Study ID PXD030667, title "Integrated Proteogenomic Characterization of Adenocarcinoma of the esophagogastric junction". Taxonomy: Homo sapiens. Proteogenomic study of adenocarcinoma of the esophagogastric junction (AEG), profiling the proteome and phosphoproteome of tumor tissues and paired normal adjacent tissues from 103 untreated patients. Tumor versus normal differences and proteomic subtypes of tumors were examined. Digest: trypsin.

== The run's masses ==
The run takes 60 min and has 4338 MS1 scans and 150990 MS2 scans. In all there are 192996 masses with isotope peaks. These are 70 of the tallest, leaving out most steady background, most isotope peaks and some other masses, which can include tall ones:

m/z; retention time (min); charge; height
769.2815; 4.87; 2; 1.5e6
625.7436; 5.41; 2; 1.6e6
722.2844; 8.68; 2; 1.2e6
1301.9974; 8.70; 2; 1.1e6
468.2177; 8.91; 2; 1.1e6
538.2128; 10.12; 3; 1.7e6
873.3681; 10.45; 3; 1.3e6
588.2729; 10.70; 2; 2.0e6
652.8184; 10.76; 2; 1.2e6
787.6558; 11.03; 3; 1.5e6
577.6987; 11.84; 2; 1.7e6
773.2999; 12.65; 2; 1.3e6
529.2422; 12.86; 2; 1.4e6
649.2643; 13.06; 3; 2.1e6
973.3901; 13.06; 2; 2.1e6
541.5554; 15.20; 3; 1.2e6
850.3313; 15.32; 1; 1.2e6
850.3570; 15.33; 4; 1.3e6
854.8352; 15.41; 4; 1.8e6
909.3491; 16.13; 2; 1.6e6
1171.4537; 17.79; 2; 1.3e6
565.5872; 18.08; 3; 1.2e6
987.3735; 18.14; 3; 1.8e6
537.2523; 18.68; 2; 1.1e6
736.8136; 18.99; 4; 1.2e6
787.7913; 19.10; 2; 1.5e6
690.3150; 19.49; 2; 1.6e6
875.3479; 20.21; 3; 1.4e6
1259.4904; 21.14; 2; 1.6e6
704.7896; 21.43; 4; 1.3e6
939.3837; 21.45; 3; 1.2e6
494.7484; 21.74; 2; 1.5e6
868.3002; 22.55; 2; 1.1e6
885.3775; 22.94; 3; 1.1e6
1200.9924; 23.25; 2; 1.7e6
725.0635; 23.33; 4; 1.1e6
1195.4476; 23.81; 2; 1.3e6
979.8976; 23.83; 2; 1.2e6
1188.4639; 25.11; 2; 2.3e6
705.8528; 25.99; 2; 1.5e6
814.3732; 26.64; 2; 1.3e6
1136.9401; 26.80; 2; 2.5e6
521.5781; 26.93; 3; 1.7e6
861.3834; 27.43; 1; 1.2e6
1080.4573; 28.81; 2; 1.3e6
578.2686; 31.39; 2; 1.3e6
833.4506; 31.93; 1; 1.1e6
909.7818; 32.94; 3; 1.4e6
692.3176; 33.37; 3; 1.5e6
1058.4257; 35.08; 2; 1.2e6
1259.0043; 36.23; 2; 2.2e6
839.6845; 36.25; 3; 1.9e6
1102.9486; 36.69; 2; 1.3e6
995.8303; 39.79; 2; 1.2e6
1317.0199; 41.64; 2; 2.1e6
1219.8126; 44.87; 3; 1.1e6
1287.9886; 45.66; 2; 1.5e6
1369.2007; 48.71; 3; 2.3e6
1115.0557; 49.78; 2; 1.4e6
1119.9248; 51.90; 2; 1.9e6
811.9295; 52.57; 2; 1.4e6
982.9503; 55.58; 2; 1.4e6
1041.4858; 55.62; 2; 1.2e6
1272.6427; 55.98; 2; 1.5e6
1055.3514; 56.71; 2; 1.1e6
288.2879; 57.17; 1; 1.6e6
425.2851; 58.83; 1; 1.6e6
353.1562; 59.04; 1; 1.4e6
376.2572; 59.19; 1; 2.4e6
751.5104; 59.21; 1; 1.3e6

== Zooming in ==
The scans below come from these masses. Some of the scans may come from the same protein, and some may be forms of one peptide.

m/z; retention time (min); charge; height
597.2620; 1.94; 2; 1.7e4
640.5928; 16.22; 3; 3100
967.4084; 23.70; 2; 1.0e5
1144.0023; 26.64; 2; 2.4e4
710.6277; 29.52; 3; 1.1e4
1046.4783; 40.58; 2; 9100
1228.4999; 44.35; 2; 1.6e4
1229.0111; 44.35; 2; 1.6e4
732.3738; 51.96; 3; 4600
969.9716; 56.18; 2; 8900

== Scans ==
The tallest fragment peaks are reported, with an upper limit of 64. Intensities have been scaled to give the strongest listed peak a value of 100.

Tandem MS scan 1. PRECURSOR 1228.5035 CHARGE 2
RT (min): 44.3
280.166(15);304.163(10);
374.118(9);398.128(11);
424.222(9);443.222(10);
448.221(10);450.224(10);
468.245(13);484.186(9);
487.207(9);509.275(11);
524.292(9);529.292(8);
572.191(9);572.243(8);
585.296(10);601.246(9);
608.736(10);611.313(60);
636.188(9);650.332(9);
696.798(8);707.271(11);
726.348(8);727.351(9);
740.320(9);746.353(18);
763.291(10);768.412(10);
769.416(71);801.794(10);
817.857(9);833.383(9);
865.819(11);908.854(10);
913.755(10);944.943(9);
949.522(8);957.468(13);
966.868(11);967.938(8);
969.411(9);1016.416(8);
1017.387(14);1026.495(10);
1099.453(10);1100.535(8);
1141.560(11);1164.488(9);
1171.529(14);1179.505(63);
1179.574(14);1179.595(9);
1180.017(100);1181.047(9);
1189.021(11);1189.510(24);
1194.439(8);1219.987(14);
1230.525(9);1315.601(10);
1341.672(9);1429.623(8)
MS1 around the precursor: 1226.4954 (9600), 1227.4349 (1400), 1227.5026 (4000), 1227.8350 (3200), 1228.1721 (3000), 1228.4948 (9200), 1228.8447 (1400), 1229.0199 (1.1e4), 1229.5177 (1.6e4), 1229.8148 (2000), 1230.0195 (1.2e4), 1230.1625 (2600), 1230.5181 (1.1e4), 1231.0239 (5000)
Identified fragments:
y4 524.292
y5 611.313
y6 726.348
y9 1099.453
b15^2 865.819
b17^2 966.868
b6-H3PO4 572.243
prec-H3PO4^2 1179.505
prec-NH3^2 1219.987
int. DEE 374.118
Potential peptides:
  S[Phospho]NMSVARSDDTLDEEDSFVMK [leaning]
  SNMSVARS[Phospho]DDTLDEEDSFVMK [doubtful]

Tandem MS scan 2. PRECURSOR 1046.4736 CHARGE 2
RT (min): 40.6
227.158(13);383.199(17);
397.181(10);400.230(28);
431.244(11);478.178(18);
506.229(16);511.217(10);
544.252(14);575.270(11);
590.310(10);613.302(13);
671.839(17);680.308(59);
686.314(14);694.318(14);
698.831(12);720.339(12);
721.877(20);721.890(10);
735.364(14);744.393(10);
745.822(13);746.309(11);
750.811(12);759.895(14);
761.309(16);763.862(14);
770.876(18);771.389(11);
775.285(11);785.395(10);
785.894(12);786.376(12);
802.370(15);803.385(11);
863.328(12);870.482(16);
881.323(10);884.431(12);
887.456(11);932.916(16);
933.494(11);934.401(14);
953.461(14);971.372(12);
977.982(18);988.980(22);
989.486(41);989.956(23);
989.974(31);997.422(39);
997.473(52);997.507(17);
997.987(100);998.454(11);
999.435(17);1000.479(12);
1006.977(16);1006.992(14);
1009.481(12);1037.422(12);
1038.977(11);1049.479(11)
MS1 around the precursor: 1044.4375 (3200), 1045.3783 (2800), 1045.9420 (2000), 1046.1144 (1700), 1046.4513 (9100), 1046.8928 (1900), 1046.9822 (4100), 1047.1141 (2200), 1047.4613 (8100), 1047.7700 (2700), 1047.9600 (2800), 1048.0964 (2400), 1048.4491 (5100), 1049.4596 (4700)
Identified fragments:
y3 400.230
y7 744.393
y12^2 680.308
y14^2 785.395
y16^2 932.916
b9 999.435
y3-NH3 383.199
y9-NH3 989.486
prec-H3PO4^2 997.473
y14^2 M+1 785.894
Potential peptides:
  GGLNT[Phospho]PLHESDFSGVTPQR [fairly confident]
  GGLNTPLHES[Phospho]DFSGVTPQR [doubtful]

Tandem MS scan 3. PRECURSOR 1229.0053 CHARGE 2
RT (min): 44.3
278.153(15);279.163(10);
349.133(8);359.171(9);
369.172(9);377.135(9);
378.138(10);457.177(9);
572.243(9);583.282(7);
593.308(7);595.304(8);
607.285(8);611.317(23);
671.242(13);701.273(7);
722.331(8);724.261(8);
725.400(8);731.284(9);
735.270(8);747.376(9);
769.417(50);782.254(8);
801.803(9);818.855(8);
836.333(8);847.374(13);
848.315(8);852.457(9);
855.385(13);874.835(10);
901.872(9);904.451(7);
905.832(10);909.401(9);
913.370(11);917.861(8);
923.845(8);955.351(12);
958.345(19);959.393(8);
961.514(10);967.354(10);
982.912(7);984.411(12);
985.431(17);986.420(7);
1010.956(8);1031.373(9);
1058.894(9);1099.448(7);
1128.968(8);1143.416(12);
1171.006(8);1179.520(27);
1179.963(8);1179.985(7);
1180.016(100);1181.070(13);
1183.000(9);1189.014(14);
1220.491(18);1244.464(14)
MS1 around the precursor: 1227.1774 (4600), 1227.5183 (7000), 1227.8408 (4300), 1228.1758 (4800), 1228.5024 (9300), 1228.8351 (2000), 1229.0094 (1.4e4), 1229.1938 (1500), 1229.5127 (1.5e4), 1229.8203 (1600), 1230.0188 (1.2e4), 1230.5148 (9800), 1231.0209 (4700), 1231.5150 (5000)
Identified fragments:
y2 278.153
y5 611.317
y7 855.385
y9 1099.448
b8 913.370
b10 1143.416
b11 1244.464
y5-H2O 593.308
b6-H3PO4 572.243
b17-H3PO4^2 917.861
b17-NH3^2 958.345
b18-H2O^2 1031.373
prec-H3PO4^2 1179.520
prec-H3PO4^2 M+1 1180.016
Potential peptides:
  S[Phospho]NMSVARSDDTLDEEDSFVMK as its M+1 isotope [leaning]
  SNMS[Phospho]VARSDDTLDEEDSFVMK as its M+1 isotope [doubtful]
  SNMSVARS[Phospho]DDTLDEEDSFVMK as its M+1 isotope [doubtful]

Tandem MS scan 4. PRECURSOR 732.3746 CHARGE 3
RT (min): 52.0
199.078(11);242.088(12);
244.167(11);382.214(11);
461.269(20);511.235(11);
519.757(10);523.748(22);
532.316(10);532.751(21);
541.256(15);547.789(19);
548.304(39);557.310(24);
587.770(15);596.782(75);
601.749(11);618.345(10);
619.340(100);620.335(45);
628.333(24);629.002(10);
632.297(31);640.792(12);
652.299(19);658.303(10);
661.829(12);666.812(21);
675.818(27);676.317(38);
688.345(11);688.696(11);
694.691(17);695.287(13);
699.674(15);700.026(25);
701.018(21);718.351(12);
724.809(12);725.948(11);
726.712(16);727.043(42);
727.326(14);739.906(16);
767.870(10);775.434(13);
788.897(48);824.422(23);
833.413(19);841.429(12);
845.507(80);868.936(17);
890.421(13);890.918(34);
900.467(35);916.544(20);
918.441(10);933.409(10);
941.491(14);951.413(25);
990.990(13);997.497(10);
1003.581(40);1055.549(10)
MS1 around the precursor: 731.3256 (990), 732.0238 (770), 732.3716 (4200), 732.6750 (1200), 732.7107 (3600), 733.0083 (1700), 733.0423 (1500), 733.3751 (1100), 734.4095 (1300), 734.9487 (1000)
Identified fragments:
y5 461.269
y6 548.304
y7 619.340
y9 845.507
y10 916.544
y11 1003.581
b5 652.299
b8 951.413
b9^2 532.751
b10^2 596.782
b12^2 675.818
b14^2 788.897
b15^2 824.422
y12-H2O^2 557.310
b8-H2O 933.409
b9-H2O^2 523.748
b10-H3PO4^2 547.789
b10-H2O^2 587.770
b12-H2O^2 666.812
b14-H3PO4^2 739.906
b15-H3PO4^2 775.434
prec-NH3^3 726.712
int. PDSIQ 541.256
b12^2 M+1 676.317
Potential peptides:
  KKS[Phospho]IDPDSIQSALLASGLGSK [fairly confident]
  KKSIDPDS[Phospho]IQSALLASGLGSK [doubtful]

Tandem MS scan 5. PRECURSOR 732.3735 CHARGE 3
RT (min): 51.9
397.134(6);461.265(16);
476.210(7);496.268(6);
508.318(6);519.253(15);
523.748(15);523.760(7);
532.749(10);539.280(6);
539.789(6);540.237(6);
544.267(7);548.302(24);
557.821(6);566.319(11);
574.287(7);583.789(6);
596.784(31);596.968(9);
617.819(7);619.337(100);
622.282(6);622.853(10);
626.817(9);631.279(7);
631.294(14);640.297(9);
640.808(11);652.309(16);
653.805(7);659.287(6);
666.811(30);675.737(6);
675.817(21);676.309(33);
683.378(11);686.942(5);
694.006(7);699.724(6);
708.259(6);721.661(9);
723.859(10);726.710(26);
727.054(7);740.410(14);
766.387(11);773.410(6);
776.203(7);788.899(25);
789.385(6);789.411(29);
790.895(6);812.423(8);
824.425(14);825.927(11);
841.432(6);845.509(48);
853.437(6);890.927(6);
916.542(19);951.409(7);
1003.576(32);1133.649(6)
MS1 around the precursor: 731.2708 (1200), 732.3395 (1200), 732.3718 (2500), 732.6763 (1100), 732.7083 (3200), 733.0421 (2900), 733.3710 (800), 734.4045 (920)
Same precursor as scan 4 and at about the same time. The peaks in common include scan 4's b14^2, b15^2, y5, y6, y7, y9, y10 and y11.
Identified fragments:
y5 461.265
y6 548.302
y7 619.337
y9 845.509
y10 916.542
y11 1003.576
y12^2 566.319
y13^2 622.853
b5 652.309
b8 951.409
b8^2 476.210
b9^2 532.749
b10^2 596.784
b11^2 640.297
b12^2 675.817
b14^2 788.899
b15^2 824.425
b8-H3PO4 853.437
b9-H2O^2 523.748
b11-H2O^2 631.294
b12-H2O^2 666.811
b13-H3PO4^2 683.378
prec-H3PO4^3 699.724
prec-NH3^3 726.710
Potential peptides:
  KKS[Phospho]IDPDSIQSALLASGLGSK [fairly confident]
  KKSIDPDS[Phospho]IQSALLASGLGSK [doubtful]

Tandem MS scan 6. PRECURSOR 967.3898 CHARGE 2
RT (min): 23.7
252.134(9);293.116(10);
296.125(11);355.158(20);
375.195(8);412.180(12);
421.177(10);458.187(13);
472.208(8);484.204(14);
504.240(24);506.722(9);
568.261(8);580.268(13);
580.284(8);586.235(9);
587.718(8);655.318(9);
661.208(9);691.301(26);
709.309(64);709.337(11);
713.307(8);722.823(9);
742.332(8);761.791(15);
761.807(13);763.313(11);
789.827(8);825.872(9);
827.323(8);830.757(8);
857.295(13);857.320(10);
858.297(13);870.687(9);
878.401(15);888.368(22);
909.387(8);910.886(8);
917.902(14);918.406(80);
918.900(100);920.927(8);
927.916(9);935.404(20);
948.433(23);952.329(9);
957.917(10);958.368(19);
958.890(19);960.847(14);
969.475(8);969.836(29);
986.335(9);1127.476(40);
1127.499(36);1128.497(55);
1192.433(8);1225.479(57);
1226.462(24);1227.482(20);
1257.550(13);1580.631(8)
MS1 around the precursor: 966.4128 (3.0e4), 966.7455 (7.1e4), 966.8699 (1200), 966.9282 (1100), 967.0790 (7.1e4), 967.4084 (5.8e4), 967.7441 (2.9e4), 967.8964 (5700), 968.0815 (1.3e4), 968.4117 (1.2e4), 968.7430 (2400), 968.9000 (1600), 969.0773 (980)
Identified fragments:
y3 375.195
y4 504.240
y7 857.295
y8 986.335
y14^2 761.807
b4 355.158
b5 412.180
b7 580.268
b8 709.309
b11 948.433
y8-H3PO4 888.368
y11-H3PO4 1127.499
b8-H2O 691.301
prec-H3PO4^2 918.406
y7 M+1 858.297
Potential peptides:
  GPAEGPAEPAAEAS[Phospho]DEAER [fairly confident]

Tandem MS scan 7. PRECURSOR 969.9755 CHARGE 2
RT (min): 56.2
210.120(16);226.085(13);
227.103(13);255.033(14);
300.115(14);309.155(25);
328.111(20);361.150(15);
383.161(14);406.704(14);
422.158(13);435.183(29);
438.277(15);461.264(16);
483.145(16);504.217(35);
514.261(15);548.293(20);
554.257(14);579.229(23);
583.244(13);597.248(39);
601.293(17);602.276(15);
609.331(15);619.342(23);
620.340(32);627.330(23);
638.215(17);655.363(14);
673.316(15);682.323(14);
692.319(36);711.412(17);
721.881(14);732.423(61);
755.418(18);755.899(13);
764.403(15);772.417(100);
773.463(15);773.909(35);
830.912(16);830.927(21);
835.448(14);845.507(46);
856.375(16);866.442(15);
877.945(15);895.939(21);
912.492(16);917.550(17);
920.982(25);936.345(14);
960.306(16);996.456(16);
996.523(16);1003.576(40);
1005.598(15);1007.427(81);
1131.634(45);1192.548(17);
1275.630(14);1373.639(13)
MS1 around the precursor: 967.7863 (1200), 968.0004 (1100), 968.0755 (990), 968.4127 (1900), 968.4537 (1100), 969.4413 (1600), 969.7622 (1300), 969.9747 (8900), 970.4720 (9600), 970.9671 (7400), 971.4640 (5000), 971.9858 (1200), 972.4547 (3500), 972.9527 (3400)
Compared with scan 5, the neutral mass is about 256.16 Da lighter. The peaks in common include scan 5's y7, y9 and y11.
Identified fragments:
y7 619.342
y8 732.423
y9 845.507
y11 1003.576
y12 1131.634
y16^2 772.417
b6-H3PO4 597.248
b10-H3PO4 996.456
b13-H2O 1373.639
prec-H3PO4^2 920.982
int. DPD 328.111
Potential peptides:
  S[Phospho]IDPDSIQSALLASGLGSK [confident]

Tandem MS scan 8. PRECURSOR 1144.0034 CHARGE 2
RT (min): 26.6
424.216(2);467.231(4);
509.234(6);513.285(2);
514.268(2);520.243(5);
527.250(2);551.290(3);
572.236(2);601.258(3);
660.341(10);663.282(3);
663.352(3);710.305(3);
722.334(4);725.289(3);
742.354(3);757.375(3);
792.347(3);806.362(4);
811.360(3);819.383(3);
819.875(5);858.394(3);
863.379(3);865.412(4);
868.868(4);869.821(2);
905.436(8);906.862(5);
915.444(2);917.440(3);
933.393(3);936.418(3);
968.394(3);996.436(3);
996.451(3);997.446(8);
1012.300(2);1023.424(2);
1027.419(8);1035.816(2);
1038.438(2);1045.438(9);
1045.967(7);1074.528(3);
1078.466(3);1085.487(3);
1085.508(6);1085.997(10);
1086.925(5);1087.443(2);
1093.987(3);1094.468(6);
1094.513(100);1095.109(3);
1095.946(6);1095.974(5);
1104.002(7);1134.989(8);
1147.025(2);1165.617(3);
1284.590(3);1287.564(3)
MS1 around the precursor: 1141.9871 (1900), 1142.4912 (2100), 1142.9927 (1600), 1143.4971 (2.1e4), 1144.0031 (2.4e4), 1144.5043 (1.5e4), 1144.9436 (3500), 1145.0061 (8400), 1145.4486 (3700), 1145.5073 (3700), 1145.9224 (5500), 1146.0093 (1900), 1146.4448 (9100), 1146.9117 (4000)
Identified fragments:
y5 660.341
y18^2 968.394
y20^2 1045.438
y21^2 1093.987
b6 551.290
b10 905.436
y4-H2O 513.285
y4-NH3 514.268
y8-H3PO4 915.444
y14-H3PO4^2 742.354
y16-H3PO4^2 819.383
y20-H3PO4^2 996.451
prec-H3PO4^2 1094.513
prec-NH3^2 1134.989
int. PGPAEG 509.234
Potential peptides:
  VPGPAEGPAEPAAEAS[Phospho]DEAERR as its M+1 isotope [fairly confident]

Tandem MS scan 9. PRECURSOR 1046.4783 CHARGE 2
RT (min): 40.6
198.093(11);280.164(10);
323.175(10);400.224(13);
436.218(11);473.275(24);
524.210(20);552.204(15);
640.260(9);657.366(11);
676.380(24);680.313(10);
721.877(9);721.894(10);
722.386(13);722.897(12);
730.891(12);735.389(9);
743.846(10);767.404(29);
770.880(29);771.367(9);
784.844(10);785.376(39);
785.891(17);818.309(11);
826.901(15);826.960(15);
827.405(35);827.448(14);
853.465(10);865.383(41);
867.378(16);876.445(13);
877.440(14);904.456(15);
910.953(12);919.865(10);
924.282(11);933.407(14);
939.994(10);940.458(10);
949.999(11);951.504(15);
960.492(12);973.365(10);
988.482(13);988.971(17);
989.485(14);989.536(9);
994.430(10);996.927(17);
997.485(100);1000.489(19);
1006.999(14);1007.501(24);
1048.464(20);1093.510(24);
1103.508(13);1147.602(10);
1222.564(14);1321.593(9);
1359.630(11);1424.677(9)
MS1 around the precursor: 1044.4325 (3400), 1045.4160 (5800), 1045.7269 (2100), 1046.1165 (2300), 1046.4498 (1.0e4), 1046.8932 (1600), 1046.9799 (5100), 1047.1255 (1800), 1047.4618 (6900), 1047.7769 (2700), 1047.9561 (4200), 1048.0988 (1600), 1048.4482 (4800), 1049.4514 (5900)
Identified fragments:
y3 400.224
y6 657.366
y10 1093.510
y11 1222.564
y12 1359.630
y12^2 680.313
y14^2 785.376
y9-NH3 989.485
y15-H3PO4^2 826.901
y15-NH3^2 867.378
y17-H3PO4^2 940.458
b10-H3PO4 988.482
b11-H3PO4 1103.508
prec-H3PO4^2 997.485
Potential peptides:
  GGLNT[Phospho]PLHESDFSGVTPQR [confident]

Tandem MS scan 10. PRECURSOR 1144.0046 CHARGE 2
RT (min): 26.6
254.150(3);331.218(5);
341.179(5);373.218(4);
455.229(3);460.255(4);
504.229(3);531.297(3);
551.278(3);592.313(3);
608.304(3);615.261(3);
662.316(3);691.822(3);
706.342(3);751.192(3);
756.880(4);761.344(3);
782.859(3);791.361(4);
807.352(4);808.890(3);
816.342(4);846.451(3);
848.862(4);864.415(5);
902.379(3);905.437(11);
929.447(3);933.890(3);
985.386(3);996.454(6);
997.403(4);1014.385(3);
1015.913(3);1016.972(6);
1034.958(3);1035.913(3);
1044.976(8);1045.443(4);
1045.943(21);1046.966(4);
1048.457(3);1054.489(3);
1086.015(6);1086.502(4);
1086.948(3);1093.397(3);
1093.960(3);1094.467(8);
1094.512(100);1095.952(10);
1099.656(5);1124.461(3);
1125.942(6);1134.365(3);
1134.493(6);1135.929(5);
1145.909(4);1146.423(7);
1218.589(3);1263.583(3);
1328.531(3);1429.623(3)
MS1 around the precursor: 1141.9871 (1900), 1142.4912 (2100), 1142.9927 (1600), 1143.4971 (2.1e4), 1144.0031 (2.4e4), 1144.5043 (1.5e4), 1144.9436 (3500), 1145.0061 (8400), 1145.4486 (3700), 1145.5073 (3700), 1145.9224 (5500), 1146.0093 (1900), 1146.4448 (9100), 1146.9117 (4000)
Identified fragments:
y2 331.218
y3 460.255
y4 531.297
y20^2 1045.443
y21^2 1093.960
b3 254.150
b6 551.278
b7 608.304
b10 905.437
y20-H3PO4^2 996.454
y21-H3PO4^2 1044.976
prec-H3PO4^2 1094.512
prec-H2O^2 1134.493
y20^2 M+1 1045.943
y21^2 M+1 1094.467
Potential peptides:
  VPGPAEGPAEPAAEAS[Phospho]DEAERR as its M+1 isotope [fairly confident]

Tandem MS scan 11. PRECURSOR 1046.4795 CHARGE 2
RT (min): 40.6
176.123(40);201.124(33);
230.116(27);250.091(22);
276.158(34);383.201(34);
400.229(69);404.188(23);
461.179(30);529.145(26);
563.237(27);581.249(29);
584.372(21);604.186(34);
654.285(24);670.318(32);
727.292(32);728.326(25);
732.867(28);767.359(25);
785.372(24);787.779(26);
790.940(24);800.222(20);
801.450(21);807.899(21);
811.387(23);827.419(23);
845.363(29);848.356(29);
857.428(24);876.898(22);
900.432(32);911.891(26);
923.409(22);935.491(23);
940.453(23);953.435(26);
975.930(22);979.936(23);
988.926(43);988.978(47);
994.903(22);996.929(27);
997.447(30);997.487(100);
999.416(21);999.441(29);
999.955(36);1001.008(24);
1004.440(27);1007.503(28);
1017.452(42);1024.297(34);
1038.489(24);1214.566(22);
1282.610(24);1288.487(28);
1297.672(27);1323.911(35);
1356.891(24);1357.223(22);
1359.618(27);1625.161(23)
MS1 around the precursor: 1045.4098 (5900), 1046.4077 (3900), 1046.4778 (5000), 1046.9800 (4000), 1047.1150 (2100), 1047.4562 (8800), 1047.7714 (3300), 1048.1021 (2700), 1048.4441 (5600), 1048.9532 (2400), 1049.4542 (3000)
The same precursor as scan 9 and at about the same time. Shared peaks include scan 9's y3, y12 and y14^2.
Identified fragments:
y3 400.229
y12 1359.618
y14^2 785.372
b9 999.441
y3-NH3 383.201
y17-H3PO4^2 940.453
prec-H3PO4^2 997.487
Potential peptides:
  GGLNT[Phospho]PLHESDFSGVTPQR [leaning]

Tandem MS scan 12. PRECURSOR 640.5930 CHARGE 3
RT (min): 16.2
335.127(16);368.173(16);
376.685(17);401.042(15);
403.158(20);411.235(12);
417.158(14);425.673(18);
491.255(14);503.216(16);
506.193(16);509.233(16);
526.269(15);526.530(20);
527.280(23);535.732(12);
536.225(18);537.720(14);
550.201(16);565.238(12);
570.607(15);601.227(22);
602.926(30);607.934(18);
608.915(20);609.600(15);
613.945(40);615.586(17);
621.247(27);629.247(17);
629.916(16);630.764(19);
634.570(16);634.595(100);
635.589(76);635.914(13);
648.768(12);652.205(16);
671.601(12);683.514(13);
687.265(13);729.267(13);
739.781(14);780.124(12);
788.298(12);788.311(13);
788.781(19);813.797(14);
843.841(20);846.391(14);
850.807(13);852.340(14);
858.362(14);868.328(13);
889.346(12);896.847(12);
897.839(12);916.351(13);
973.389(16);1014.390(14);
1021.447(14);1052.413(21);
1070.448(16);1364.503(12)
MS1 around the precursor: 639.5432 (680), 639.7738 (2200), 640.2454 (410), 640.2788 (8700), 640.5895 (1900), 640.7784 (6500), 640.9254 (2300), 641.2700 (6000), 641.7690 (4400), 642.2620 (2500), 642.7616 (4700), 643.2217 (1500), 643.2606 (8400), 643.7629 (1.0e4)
Identified fragments:
y8 1070.448
y8-H2O 1052.413
prec-H3PO4^3 607.934
prec-H2O^3 634.595
Potential peptides:
  MSGC[Carbamidomethyl]PFLGNNFGY[Phospho]TFK [doubtful]

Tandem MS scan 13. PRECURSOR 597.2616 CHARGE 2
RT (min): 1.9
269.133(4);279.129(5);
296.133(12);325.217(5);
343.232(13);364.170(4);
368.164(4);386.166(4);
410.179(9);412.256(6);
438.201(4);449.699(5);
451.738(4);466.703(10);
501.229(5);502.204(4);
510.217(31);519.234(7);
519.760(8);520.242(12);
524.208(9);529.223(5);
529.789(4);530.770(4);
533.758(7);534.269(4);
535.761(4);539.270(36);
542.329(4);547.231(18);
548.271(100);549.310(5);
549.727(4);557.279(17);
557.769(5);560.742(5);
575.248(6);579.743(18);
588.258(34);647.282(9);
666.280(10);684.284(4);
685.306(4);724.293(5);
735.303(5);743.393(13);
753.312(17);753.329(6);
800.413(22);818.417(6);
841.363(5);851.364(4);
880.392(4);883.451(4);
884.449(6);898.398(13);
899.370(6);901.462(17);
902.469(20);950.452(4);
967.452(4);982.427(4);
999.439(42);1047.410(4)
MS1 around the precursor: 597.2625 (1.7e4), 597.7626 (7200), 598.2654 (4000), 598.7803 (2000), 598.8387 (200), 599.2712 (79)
Identified fragments:
y3 343.232
y5 647.282
y7 841.363
y8 898.398
y8^2 449.699
y9 999.439
b3 296.133
b5 410.179
b6 547.231
b7 684.284
b10 1047.410
b10^2 524.208
y4-H3PO4 412.256
y5-H3PO4 549.310
y7-H3PO4 743.393
y8-H3PO4 800.413
y8-H2O 880.392
y9-H3PO4 901.462
y9-NH3 982.427
y10-H3PO4^2 519.760
b6-H2O 529.223
b7-H2O 666.280
b8-H3PO4 753.312
prec-H3PO4^2 548.271
prec-H2O^2 588.258
Potential peptides:
  GHTGGHHS[Phospho]PVK [confident]

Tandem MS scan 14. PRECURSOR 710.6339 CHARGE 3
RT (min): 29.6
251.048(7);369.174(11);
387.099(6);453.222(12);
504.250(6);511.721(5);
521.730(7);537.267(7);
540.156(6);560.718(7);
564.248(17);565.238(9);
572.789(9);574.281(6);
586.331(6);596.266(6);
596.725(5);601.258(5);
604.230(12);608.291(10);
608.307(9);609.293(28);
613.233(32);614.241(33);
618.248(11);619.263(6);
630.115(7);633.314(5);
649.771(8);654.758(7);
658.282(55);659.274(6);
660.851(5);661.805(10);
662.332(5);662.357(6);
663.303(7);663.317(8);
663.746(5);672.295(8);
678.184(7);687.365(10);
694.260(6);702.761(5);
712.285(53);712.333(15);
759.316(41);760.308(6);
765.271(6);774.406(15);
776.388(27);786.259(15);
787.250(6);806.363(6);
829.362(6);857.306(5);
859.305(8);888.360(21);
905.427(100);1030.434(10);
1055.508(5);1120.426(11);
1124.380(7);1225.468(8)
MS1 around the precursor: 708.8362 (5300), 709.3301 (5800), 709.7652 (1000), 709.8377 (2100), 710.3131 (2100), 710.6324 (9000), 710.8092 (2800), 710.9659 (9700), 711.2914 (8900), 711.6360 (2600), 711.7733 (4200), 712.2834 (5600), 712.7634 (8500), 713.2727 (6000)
Compared with scan 6, the neutral mass is about 196.11 Da heavier. Shared peaks include that scan's y7. Shifted by that mass: scan 6's b5 to 608.307 (b7 here), b7 to 776.388 (b9 here), b8 to 905.427 (b10 here).
Identified fragments:
y5 619.263
y6 786.259
y7 857.306
y11 1225.468
y11^2 613.233
b7 608.307
b9 776.388
b10 905.427
y5-H2O 601.258
y7-H3PO4 759.316
y8-H3PO4 888.360
y10-H3PO4 1030.434
y11-H3PO4^2 564.248
y11-H2O^2 604.230
b12-H2O 1055.508
int. AEPA 369.174
Potential peptides:
  VPGPAEGPAEPAAEAS[Phospho]DEAER [fairly confident]

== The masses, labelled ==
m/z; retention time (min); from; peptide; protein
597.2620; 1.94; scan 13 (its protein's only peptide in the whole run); GHTGGHHS[Phospho]PVK; SCLY (rests on one peptide)
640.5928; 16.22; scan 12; MSGC[Carbamidomethyl]PFLGNNFGY[Phospho]TFK (only a guess); -
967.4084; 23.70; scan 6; GPAEGPAEPAAEAS[Phospho]DEAER; TMEM132A
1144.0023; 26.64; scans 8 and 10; VPGPAEGPAEPAAEAS[Phospho]DEAERR as its M+1 isotope; TMEM132A
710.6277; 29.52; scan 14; VPGPAEGPAEPAAEAS[Phospho]DEAER; TMEM132A
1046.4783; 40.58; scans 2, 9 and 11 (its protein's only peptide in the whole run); GGLNT[Phospho]PLHESDFSGVTPQR; CDC5L (rests on one peptide)
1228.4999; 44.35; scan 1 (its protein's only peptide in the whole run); S[Phospho]NMSVARSDDTLDEEDSFVMK (site uncertain); DAPK1 (rests on one peptide)
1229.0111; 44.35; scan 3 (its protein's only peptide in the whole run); S[Phospho]NMSVARSDDTLDEEDSFVMK as its M+1 isotope (site uncertain); DAPK1 (rests on one peptide)
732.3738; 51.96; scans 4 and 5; KKS[Phospho]IDPDSIQSALLASGLGSK (site uncertain); SBNO1
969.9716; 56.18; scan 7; S[Phospho]IDPDSIQSALLASGLGSK; SBNO1

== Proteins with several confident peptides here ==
- Scans 4, 5 and 7: 2 peptides of Protein strawberry notch homolog 1 (SBNO1, A3KN83). These scans cover residues 792-812 of its 1393 residues.
- Scans 6, 8, 10 and 14: 3 peptides of Transmembrane protein 132A (TMEM132A, Q24JP5). These scans cover residues 514-535 of its 1023 residues.